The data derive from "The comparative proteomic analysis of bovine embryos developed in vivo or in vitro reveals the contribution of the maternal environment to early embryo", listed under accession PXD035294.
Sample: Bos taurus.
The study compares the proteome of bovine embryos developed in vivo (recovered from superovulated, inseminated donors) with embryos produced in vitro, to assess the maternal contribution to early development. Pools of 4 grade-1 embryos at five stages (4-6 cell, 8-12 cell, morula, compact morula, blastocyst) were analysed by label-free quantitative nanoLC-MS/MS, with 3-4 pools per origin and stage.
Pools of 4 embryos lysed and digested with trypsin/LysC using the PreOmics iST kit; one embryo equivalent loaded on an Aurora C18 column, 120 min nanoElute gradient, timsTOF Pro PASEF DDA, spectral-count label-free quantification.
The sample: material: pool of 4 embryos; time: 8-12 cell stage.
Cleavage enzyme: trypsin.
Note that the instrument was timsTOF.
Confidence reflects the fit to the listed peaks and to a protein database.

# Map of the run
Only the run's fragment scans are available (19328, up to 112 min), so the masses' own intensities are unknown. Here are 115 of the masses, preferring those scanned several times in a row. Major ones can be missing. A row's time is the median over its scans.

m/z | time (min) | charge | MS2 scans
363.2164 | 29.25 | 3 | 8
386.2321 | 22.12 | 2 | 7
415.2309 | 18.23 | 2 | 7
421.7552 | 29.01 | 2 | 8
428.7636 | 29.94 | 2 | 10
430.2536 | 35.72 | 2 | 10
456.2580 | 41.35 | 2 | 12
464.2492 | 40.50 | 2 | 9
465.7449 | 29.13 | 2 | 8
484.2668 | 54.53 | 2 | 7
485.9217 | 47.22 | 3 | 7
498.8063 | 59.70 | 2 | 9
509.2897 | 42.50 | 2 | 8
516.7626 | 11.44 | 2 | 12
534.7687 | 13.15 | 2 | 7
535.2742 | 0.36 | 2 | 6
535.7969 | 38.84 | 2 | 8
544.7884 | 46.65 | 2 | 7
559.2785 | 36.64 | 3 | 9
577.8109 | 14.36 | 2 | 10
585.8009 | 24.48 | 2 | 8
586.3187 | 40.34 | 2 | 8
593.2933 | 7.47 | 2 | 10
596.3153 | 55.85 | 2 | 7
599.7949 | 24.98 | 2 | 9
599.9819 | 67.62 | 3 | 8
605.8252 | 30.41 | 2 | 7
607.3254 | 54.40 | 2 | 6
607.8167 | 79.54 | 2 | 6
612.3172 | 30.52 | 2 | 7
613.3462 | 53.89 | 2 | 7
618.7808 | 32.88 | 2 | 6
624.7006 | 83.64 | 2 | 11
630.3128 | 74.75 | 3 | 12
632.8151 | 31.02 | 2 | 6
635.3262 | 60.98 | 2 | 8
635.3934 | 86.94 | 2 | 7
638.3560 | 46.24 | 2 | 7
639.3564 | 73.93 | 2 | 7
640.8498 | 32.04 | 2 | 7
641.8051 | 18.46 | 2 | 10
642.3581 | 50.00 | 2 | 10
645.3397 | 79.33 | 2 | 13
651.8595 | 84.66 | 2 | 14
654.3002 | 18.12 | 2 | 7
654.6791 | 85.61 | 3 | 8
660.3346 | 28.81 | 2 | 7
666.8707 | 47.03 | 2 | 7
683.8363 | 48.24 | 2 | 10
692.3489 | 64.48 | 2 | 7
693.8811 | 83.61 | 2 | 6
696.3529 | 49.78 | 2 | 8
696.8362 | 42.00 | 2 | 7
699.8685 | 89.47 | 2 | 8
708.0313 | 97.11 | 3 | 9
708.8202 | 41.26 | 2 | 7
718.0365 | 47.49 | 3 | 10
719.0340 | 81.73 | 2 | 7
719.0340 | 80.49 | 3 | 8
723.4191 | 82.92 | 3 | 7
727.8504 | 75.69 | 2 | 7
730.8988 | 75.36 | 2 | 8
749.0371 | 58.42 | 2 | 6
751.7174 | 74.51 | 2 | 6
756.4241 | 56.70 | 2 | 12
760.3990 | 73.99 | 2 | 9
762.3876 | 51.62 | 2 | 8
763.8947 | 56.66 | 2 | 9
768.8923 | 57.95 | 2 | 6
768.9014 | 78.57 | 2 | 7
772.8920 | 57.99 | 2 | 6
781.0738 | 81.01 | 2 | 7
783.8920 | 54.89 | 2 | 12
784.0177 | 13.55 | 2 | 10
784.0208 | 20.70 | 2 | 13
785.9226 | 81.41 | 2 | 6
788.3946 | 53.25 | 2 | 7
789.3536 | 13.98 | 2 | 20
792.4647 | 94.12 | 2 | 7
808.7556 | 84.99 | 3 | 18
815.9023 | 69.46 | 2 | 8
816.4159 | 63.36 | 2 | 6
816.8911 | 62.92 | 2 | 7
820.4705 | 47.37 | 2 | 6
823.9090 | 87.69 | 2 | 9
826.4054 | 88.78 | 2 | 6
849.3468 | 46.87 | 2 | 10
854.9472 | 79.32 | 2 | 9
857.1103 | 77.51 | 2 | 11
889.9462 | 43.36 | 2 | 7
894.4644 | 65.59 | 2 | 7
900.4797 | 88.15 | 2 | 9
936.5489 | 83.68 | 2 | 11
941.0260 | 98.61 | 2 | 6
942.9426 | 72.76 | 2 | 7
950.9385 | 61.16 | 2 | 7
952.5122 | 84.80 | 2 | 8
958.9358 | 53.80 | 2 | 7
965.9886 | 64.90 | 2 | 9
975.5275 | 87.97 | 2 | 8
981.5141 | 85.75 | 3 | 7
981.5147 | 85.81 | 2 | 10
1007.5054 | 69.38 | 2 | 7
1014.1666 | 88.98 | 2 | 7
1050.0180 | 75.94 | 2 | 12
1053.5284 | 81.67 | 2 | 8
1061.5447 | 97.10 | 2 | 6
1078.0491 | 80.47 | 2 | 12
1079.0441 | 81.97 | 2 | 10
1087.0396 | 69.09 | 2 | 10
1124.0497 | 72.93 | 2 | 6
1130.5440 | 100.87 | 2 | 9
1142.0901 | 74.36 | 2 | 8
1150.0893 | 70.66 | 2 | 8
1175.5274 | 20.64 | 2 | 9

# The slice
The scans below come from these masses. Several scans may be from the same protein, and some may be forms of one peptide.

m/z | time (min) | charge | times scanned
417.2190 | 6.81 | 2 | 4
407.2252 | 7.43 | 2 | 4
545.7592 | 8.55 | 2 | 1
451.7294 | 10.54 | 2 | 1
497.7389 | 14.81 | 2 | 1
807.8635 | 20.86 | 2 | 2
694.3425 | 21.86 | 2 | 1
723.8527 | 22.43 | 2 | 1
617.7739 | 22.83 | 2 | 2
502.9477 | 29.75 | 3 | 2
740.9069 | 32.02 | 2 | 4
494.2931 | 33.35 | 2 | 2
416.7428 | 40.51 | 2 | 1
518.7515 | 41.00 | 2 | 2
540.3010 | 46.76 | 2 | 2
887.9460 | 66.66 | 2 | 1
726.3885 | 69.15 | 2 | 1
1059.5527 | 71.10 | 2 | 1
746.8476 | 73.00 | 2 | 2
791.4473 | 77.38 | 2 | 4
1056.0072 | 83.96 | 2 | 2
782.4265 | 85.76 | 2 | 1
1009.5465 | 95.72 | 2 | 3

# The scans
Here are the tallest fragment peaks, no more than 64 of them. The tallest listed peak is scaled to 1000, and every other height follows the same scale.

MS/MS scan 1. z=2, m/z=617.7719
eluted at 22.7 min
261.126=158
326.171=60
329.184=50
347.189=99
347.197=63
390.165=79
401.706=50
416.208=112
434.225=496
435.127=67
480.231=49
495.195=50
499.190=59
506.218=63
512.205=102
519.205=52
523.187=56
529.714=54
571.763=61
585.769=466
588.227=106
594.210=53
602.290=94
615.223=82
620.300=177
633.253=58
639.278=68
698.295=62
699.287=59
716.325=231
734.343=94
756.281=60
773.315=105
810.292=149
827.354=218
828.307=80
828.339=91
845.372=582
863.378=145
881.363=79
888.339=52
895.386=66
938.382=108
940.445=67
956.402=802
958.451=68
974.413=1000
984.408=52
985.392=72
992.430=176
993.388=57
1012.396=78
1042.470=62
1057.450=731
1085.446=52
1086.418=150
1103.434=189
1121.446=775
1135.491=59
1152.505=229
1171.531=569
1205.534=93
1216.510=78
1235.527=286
Assignments: nothing assigned
Ranked matches: no peptide assigned

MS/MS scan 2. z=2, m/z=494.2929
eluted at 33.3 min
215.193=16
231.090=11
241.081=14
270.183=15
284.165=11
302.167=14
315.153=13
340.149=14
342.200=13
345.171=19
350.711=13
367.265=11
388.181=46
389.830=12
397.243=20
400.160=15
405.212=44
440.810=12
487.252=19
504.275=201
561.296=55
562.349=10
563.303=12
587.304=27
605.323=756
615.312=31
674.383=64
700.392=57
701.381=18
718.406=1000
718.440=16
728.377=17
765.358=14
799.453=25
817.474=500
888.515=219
Assignments: y3 (405.21), y4 (504.28), y5 (605.32), y6 (718.41), y7 (817.47), y8 (888.52), b3 (270.18), y3-NH3 (388.18), y4-NH3 (487.25), y6-H2O (700.39), y6-NH3 (701.38), int TVT (302.17)
Ranked matches:
1. VAVLTVTER | 99%

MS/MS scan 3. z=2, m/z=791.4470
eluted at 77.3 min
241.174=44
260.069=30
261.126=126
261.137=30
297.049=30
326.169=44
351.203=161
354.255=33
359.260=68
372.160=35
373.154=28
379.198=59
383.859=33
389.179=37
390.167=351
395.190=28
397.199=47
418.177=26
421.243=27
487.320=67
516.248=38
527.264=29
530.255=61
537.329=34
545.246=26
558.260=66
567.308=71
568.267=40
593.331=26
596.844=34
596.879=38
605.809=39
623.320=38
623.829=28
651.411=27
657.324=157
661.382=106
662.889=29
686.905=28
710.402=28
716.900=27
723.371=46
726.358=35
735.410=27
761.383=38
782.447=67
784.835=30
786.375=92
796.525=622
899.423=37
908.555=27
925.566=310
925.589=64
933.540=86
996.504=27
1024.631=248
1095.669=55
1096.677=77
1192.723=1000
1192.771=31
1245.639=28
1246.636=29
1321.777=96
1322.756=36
Assignments: y3 (359.26), y4 (487.32), y7 (796.53), y8 (925.57), y9 (1024.63), y10 (1095.67), y11 (1192.72), y12 (1321.78), y12++ (661.38), b2 (261.13), b3 (390.17), b5 (558.26), b6 (657.32), b7 (786.38), b9 (996.50), y8-NH3 (908.56), b3-CH4SO (326.17), b3-H2O (372.16), precursor-H2O++ (782.45)
Ranked matches:
1. LM[Oxidation]EPAVEPLVQVLK | 99%

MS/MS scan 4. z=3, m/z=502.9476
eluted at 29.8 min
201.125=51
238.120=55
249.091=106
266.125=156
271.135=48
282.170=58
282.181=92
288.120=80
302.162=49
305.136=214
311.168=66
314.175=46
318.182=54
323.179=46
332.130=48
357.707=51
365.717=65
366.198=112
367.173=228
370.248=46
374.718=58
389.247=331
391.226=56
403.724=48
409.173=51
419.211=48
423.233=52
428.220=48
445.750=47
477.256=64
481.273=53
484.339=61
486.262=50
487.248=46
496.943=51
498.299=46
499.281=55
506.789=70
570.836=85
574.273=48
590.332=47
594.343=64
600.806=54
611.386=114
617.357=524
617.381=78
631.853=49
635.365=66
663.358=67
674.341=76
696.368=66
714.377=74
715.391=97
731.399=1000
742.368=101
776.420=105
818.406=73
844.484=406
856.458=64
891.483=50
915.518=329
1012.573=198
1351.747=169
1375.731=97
Assignments: y3 (389.25), y5 (617.36), y6 (731.40), y7 (844.48), y8 (915.52), y9 (1012.57), y9++ (506.79), y10++ (570.84), b2 (266.13), b3 (367.17), b6 (663.36), y4-H2O (486.26), y4-NH3 (487.25), y6-NH3 (714.38), y12-H2O (1351.75), b4-H2O (477.26), b6-H2O++ (323.18), precursor-H2O+++ (496.94), int PAL (282.18)
Ranked matches:
1. HQTKPALNLDTLR | 99%

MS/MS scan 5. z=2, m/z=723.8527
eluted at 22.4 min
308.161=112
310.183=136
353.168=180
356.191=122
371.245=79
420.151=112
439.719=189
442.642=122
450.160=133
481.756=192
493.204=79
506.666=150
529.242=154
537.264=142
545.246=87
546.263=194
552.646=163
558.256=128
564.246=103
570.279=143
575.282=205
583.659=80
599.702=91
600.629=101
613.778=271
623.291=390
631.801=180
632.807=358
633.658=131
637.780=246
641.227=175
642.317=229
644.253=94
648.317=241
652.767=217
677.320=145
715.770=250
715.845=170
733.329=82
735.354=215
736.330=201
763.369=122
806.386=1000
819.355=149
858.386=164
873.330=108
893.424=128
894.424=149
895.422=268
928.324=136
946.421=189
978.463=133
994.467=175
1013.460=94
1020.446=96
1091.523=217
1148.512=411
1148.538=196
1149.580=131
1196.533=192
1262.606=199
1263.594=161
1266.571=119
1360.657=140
Assignments: y6 (648.32), y7 (735.35), y8 (806.39), y9 (893.42), y10 (994.47), y11 (1091.52), y11++ (546.26), y12 (1148.54), y13 (1262.61), y13++ (631.80), b4 (356.19), y13-NH3++ (623.29), b6-NH3 (537.26), b13-NH3 (1196.53)
Ranked matches:
1. AINGPTSASGDEISK | 99%

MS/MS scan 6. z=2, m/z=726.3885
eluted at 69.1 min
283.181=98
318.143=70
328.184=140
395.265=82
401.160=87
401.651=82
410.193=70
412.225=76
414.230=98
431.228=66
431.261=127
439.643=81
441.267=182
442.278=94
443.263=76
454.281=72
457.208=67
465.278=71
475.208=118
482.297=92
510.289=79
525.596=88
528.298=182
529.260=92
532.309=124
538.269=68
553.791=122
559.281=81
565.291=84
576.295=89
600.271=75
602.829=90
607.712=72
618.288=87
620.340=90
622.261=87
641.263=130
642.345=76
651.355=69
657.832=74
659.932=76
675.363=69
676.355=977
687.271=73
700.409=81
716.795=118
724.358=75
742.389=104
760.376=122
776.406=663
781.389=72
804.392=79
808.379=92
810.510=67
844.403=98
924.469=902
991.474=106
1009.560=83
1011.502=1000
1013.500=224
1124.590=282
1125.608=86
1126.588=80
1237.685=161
Assignments: y4 (431.26), y5 (532.31), y7 (676.36), y9 (924.47), y10 (1011.50), y11 (1124.59), y12 (1237.69), b3 (328.18), b4 (441.27), b5 (528.30), b6 (675.36), b7 (776.41), y4-NH3 (414.23), y8-NH3 (760.38), y11-H2O++ (553.79), b5-H2O (510.29)
Ranked matches:
1. VDLLSFTGSTQVGK | 99%

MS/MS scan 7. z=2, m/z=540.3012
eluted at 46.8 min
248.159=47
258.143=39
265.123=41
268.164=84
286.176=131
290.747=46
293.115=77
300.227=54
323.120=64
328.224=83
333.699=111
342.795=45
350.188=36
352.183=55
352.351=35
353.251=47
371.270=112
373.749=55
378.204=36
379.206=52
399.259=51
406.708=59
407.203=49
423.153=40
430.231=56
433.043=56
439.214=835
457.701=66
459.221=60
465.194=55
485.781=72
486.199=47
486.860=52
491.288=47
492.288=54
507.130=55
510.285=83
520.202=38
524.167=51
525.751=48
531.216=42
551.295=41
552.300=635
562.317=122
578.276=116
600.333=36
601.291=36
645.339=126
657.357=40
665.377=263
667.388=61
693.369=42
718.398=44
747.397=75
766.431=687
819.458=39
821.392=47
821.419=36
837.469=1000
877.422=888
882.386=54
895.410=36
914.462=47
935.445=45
Assignments: y3 (439.21), y4 (552.30), y5 (665.38), y6 (766.43), y7 (837.47), y2-H2O (258.14), y7-H2O (819.46), b5-H2O (510.29), a3 (286.18), int TLI (328.22), int IATL (399.26)
Ranked matches:
1. EIATLIYEK | 99%

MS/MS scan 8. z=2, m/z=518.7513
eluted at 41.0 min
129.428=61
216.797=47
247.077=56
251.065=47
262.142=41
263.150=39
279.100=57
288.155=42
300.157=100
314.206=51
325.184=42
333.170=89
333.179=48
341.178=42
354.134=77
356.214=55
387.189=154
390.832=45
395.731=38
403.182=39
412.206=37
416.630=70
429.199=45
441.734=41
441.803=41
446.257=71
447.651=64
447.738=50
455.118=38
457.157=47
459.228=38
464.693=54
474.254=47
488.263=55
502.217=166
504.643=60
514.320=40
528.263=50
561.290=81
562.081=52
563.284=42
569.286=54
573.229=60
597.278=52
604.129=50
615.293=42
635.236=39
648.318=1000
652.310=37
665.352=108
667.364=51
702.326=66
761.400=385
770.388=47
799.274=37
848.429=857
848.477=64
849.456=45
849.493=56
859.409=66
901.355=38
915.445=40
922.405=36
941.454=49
Assignments: y2 (262.14), y3 (333.18), y4 (446.26), y5 (561.29), y6 (648.32), y7 (761.40), y8 (848.43), b6-H2O (573.23), int SIS (288.16), int DLA (300.16), int SDLA (387.19), int SISD (403.18)
Ranked matches:
1. GMSISDLADK | 99%

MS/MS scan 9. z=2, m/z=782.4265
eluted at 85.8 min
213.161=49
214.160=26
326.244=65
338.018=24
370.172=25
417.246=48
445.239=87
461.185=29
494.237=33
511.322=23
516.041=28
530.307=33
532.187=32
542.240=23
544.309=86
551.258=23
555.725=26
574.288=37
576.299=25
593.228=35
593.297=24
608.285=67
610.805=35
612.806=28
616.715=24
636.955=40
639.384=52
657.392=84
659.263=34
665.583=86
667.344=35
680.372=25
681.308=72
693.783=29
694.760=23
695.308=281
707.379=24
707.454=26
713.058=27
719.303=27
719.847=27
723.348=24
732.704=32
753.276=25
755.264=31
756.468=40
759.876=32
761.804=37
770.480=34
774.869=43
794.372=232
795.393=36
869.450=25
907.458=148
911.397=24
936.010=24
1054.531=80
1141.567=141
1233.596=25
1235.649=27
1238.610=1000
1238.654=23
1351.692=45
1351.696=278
Assignments: y4 (494.24), y5 (551.26), y6 (608.29), y7 (695.31), y8 (794.37), y9 (907.46), y10 (1054.53), y11 (1141.57), y12 (1238.61), y13 (1351.70), b2 (213.16), b3 (326.24), b6 (657.39), b7 (770.48), y12-H2O++ (610.81), y13-H2O++ (667.34), b6-H2O (639.38), int PSFLV (544.31)
Ranked matches:
1. VILPSFLVSGGDGFR | 99%

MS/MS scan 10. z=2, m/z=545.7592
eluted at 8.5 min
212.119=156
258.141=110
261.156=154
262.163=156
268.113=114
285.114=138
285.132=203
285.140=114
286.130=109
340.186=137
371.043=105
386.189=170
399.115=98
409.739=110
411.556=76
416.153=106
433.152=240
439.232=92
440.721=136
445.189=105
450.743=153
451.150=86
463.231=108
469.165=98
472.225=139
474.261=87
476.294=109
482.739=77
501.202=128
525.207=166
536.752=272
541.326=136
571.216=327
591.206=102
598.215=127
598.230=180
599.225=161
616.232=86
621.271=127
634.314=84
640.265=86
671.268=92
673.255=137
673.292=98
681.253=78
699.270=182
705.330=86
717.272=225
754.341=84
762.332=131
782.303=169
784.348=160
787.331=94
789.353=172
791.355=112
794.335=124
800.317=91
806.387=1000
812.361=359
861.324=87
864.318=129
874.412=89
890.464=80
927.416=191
Assignments: y2 (261.16), y6 (705.33), y7 (806.39), y8++ (472.23), b2 (285.13), b3 (386.19), b4 (501.20), b5 (616.23), b6 (717.27), y7-NH3 (789.35), y8-H2O++ (463.23), b5-H2O (598.23), b6-H2O (699.27), b7-H2O (812.36), precursor-H2O++ (536.75), int TDDT (433.15), int DDTI (445.19), int HTDD (469.17)
Ranked matches:
1. FHTDDTINK | 99%

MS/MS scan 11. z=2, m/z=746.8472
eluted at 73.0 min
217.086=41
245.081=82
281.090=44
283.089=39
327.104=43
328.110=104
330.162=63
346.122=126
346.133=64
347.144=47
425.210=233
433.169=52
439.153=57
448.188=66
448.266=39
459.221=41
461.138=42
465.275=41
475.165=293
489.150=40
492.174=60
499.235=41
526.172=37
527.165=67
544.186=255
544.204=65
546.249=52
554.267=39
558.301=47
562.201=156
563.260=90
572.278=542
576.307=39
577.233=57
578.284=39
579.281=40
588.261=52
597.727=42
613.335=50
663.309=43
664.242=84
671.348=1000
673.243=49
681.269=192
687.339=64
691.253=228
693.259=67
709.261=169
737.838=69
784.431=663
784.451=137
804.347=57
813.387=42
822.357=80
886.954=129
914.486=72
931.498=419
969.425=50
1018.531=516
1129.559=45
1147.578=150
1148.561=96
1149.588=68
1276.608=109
Assignments: y3 (425.21), y4 (572.28), y5 (671.35), y6 (784.43), y7 (931.50), y8 (1018.53), y9 (1147.58), y10 (1276.61), b2 (217.09), b3 (346.12), b4 (475.17), b5 (562.20), b6 (709.26), b7 (822.36), y4-H2O (554.27), y7-NH3 (914.49), y9-H2O (1129.56), b3-H2O (328.11), b5-H2O (544.19), b6-H2O (691.25), b7-H2O (804.35), a6 (681.27), precursor-H2O++ (737.84)
Ranked matches:
1. TDEESFIVFSYR | 99%

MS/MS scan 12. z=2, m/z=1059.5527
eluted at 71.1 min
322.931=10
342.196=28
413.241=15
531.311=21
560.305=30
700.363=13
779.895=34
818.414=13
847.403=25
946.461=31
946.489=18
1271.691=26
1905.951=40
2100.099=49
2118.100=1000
Assignments: y8 (946.46), y11 (1271.69), y14++ (779.90), y17 (1905.95), b3 (342.20), b4 (413.24), b5 (560.31), b8 (847.40), b9 (946.49), b7-H2O (700.36), precursor (2118.10)
Ranked matches:
1. IVEAFGTEVLLENGDIDRK | 90%

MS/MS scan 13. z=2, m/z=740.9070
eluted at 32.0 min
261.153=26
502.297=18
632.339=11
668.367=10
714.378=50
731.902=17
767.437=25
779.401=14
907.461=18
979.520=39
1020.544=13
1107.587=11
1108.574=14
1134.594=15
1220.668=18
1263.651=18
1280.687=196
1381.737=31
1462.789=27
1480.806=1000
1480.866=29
Assignments: y2 (261.15), y4 (502.30), y6 (714.38), y11 (1280.69), y12 (1381.74), b6 (668.37), b7 (767.44), b9 (979.52), b10 (1107.59), b11 (1220.67), y11-NH3 (1263.65), y11-NH3++ (632.34), precursor-H2O++ (731.90), precursor (1480.81)
Ranked matches:
1. VTPVDRVPDQLNK | 99%

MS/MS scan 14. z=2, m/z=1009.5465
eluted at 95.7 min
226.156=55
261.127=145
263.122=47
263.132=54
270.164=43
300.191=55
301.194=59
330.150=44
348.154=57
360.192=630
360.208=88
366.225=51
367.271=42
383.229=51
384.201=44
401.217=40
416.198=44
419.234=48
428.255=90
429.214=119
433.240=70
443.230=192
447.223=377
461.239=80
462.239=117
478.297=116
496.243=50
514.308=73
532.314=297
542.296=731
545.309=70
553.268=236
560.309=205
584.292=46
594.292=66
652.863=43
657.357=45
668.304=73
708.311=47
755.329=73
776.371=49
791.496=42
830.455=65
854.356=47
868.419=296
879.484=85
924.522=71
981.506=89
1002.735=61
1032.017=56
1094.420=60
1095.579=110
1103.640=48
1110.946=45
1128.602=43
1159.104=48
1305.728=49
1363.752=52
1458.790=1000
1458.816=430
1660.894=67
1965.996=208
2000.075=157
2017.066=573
Assignments: y4 (496.24), y5 (553.27), y6 (668.30), y7 (755.33), y8 (868.42), y9 (981.51), y12++ (652.86), y14 (1458.79), y17++ (879.48), b2 (261.13), b3 (360.19), b4 (447.22), b5 (560.31), b6 (657.36), b9 (924.52), b4-CH4SO (383.23), b4-H2O (429.21), b5-H2O (542.30), a4 (419.23), a5 (532.31), int IVS (300.19), int PGPIL (478.30)
Ranked matches:
1. M[Oxidation]IVSLPGPILLLSDGSSFR | 99%

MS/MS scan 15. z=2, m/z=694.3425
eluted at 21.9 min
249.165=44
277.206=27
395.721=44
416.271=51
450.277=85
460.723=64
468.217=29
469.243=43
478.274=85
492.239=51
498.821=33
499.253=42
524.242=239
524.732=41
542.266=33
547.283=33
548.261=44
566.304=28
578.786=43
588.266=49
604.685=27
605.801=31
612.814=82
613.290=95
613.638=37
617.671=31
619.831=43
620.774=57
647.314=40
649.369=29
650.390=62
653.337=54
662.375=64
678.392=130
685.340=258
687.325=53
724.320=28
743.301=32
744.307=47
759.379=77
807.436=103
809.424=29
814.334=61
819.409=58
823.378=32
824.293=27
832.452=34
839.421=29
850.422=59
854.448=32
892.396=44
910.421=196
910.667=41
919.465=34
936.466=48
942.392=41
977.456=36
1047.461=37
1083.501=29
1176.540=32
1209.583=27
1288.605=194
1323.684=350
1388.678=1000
Assignments: y7 (823.38), y8 (910.42), y9 (1047.46), y9++ (524.24), y11++ (588.27), y12 (1288.61), b5 (478.27), b7 (678.39), b8 (807.44), b9 (936.47), b10 (1083.50), b10++ (542.27), y7-CH4SO (759.38), y8-H2O (892.40), y9-CH4SO++ (492.24), b6-H2O (547.28), a5 (450.28), a7 (650.39), precursor-H2O++ (685.34)
Ranked matches:
1. VLGAHSLEEM[Oxidation]ASK | 99%

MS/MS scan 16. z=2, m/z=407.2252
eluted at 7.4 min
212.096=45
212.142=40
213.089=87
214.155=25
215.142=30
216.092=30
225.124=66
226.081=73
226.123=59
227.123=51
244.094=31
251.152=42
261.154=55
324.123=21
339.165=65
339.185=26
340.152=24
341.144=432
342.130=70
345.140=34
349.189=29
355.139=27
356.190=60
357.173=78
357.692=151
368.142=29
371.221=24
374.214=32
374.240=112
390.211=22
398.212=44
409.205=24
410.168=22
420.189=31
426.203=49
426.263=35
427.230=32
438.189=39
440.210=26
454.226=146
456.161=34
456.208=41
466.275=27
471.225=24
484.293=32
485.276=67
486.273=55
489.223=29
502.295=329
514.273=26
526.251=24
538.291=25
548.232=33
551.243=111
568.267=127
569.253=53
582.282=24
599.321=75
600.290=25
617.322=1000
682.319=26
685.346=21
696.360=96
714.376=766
Relative to scan 13, this peptide measures about 667.36 Da lighter. Recurring here: scan 13's y2, y4 and y6.
Assignments: y2 (261.15), y3 (374.24), y4 (502.30), y5 (617.32), y6 (714.38), y6++ (357.69), b4 (440.21), y5-NH3 (600.29), y6-H2O (696.36), int PDQ (341.14), int QLN (356.19), int DQL (357.17), int PDQL (454.23), int PDQLN (568.27)
Ranked matches:
1. VPDQLNK | 99%

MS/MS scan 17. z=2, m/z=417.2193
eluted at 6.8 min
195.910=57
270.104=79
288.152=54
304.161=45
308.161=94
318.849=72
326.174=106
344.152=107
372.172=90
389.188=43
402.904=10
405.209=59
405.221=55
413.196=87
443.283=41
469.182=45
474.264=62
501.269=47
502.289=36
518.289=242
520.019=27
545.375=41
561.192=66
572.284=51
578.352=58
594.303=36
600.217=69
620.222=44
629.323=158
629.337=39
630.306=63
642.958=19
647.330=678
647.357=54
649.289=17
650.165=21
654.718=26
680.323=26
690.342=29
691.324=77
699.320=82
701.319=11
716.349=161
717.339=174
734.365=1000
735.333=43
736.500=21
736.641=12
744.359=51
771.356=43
Assignments: y2 (304.16), y3 (405.21), y4 (518.29), y5 (647.33), y6 (734.37), y4-NH3 (501.27), y5-H2O (629.32), y5-NH3 (630.31), y6-H2O (716.35), y6-NH3 (717.34), a3 (288.15)
Ranked matches:
1. VSELTER | 99%

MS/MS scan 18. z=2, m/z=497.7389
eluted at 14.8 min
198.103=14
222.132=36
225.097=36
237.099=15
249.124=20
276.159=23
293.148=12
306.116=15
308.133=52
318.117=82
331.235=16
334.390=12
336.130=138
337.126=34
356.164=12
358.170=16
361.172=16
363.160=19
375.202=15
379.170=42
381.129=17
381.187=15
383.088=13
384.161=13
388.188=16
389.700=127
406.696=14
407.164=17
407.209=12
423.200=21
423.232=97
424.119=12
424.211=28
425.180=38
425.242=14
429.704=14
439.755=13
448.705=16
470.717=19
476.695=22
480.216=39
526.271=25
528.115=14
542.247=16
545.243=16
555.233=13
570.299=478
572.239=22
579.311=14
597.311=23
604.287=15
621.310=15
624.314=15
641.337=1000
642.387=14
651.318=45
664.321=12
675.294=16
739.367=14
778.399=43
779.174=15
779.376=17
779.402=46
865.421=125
Assignments: y3 (423.23), y4 (570.30), y5 (641.34), y6 (778.40), y6++ (389.70), y7 (865.42), b4 (425.18), b5 (572.24), y5-NH3 (624.31), y6-NH3++ (381.19), y7-H2O++ (424.21), b3-H2O (336.13), b4-H2O (407.16), int SH (225.10), int FT (249.12)
Ranked matches:
1. ESHAFFTR | 99%

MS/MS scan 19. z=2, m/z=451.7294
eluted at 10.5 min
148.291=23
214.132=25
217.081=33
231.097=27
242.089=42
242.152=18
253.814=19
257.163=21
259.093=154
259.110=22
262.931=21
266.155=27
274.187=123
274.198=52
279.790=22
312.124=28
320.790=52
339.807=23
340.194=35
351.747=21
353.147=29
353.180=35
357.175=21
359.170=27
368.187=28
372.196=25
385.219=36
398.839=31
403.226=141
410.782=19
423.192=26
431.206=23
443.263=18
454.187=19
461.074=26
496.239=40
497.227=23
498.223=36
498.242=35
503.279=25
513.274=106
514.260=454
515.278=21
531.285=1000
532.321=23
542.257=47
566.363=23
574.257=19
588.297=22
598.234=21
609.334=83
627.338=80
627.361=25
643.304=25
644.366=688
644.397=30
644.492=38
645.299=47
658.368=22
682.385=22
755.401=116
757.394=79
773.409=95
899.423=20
Assignments: y2 (274.19), y3 (403.23), y4 (531.29), y5 (644.37), y6 (773.41), b2 (259.09), y2-NH3 (257.16), y3-H2O (385.22), y4-H2O (513.27), y4-NH3 (514.26), y5-NH3 (627.34), y6-H2O (755.40), a2 (231.10), int QEV (357.18)
Ranked matches:
1. EEIQEVR | 99%

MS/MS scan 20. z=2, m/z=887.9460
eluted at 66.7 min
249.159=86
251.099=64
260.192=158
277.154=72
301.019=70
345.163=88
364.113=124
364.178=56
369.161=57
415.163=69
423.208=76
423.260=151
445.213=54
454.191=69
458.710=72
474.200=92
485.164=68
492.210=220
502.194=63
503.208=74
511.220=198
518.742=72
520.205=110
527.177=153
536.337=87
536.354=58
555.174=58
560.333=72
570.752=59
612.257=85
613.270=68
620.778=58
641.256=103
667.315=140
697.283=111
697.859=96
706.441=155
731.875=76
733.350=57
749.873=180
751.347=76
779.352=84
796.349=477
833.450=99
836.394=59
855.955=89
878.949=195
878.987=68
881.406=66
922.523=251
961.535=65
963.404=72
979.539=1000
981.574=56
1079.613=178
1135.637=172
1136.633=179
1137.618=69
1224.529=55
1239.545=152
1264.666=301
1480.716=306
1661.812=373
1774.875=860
Assignments: y2 (260.19), y3 (423.26), y4 (536.34), y6 (706.44), y8 (922.52), y9 (979.54), y11 (1135.64), y12 (1264.67), y14++ (749.87), y15 (1661.81), b2 (277.15), b4 (511.22), b6 (697.28), b7 (796.35), b12 (1239.55), y9-H2O (961.54), y13-NH3++ (697.86), y14-H2O (1480.72), a2 (249.16), precursor-H2O++ (878.95), precursor (1774.88), int YS (251.10), int SM[Oxidation]E (364.11), int YSM[Oxidation]E (527.18), y11 13C (1136.63)
Ranked matches:
1. LYSM[Oxidation]EGVGTDAVIYLK | 99%

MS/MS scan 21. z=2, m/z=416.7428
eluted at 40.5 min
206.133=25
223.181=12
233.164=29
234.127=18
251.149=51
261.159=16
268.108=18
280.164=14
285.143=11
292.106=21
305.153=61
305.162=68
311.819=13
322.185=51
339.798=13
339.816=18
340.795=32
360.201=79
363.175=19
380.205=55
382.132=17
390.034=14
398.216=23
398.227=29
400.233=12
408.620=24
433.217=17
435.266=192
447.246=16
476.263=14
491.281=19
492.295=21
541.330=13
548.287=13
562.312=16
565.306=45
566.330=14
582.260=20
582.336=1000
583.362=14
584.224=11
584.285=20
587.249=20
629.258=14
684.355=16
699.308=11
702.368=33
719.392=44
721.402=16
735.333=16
Assignments: y6 (582.34), y7 (719.39), y7++ (360.20), b2 (251.15), b3 (322.19), y6-NH3 (565.31), y7-NH3 (702.37)
Ranked matches:
1. LHAPPAAR | 85%

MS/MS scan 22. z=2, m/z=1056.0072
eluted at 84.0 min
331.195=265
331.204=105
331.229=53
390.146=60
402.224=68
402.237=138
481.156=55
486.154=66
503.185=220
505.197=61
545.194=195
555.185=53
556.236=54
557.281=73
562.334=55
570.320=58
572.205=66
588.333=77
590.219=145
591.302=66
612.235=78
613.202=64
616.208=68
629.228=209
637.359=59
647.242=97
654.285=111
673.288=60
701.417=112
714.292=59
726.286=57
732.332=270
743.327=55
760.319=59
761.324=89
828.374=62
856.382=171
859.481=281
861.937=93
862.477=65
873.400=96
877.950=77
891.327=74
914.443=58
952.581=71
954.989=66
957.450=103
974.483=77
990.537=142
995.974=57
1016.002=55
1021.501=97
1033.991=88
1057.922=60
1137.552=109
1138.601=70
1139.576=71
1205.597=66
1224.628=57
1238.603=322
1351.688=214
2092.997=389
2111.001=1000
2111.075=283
Assignments: y3 (331.20), y4 (402.24), y6 (588.33), y7 (701.42), y9 (859.48), y10 (990.54), y11 (1137.55), y12 (1238.60), y13 (1351.69), y17++ (861.94), y18++ (954.99), b4 (503.19), b5 (590.22), b6 (647.24), b7 (760.32), b8 (873.40), y6-H2O (570.32), b4-NH3 (486.15), b5-H2O (572.21), b6-H2O (629.23), b8-NH3 (856.38), a7 (732.33), precursor (2111.00)
Ranked matches:
1. DSWNSGIITM[Oxidation]MSALSVAPSK | 95%

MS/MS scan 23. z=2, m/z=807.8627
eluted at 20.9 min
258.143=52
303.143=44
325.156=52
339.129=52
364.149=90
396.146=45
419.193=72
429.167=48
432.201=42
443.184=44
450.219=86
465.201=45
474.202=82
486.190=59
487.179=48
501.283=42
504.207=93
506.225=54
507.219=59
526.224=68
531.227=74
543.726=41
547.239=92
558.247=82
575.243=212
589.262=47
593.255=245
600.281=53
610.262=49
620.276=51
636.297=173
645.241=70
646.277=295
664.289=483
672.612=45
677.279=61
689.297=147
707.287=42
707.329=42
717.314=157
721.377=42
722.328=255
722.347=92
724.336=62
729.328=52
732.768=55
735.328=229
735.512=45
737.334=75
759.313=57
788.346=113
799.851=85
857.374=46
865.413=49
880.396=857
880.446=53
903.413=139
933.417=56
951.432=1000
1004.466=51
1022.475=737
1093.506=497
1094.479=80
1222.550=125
Assignments: y4 (450.22), y8 (722.33), y10 (880.40), y11 (951.43), y12 (1022.48), y13 (1093.51), y14 (1222.55), b6 (593.26), b7 (664.29), b8 (735.33), b13 (1094.48), y2-H2O (258.14), y11-H2O (933.42), y12-H2O (1004.47), b5-H2O (504.21), b6-H2O (575.24), b7-H2O (646.28), b8-H2O (717.31), a7 (636.30), a8 (707.33), int SFE (364.15), int FEAA (419.19)
Ranked matches:
1. GTSFEAAAASGGSASSEK | 90%

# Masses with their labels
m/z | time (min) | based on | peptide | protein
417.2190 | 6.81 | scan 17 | VSELTER | EMID1
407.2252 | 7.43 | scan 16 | VPDQLNK | ZP3
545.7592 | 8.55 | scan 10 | FHTDDTINK | TLL2
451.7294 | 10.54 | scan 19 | EEIQEVR | PDHA1
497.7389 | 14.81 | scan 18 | ESHAFFTR | COCH
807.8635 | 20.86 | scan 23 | GTSFEAAAASGGSASSEK | ETFA
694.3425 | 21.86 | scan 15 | VLGAHSLEEM[Oxidation]ASK | PGD
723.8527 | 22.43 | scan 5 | AINGPTSASGDEISK | FXR1
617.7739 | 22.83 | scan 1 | unlabelled | -
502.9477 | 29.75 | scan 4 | HQTKPALNLDTLR | ZP2
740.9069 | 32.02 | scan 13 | VTPVDRVPDQLNK | ZP3
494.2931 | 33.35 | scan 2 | VAVLTVTER | EMID1
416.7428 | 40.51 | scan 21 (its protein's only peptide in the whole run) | LHAPPAAR | PTCRA (rests on one peptide)
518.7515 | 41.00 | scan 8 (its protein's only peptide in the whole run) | GMSISDLADK | IMMT (rests on one peptide)
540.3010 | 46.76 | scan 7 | EIATLIYEK | DNAJC10
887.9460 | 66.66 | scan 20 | LYSM[Oxidation]EGVGTDAVIYLK | PDK3
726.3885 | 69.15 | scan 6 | VDLLSFTGSTQVGK | ALDH7A1
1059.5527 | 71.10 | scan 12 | IVEAFGTEVLLENGDIDRK | DCAKD
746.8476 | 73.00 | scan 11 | TDEESFIVFSYR | TLL2
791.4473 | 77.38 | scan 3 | LM[Oxidation]EPAVEPLVQVLK | MCAT
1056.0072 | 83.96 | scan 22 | DSWNSGIITM[Oxidation]MSALSVAPSK | MICOS13
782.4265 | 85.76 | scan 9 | VILPSFLVSGGDGFR | a variant or close relative of NT5E
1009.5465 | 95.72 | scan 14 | M[Oxidation]IVSLPGPILLLSDGSSFR | ZP2

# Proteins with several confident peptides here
- Scans 2 and 17: 2 peptides of EMI domain containing 1 (EMID1, A0A3Q1M651). These scans cover residues 142-148 and 156-164 of its 459 residues.
- Scans 4 and 14: 2 peptides of Zona pellucida sperm-binding protein 2 (ZP2, Q9BH10). These scans cover residues 380-392 and 647-665 of its 713 residues.
- Scans 10 and 11: 2 peptides of Metalloendopeptidase (TLL2, F1MF35). These scans cover residues 204-215 and 992-1000 of its 1020 residues.
- Scans 13 and 16: 2 peptides of Zona pellucida sperm-binding protein 3 (ZP3, P48830). These scans cover residues 285-297 of its 421 residues.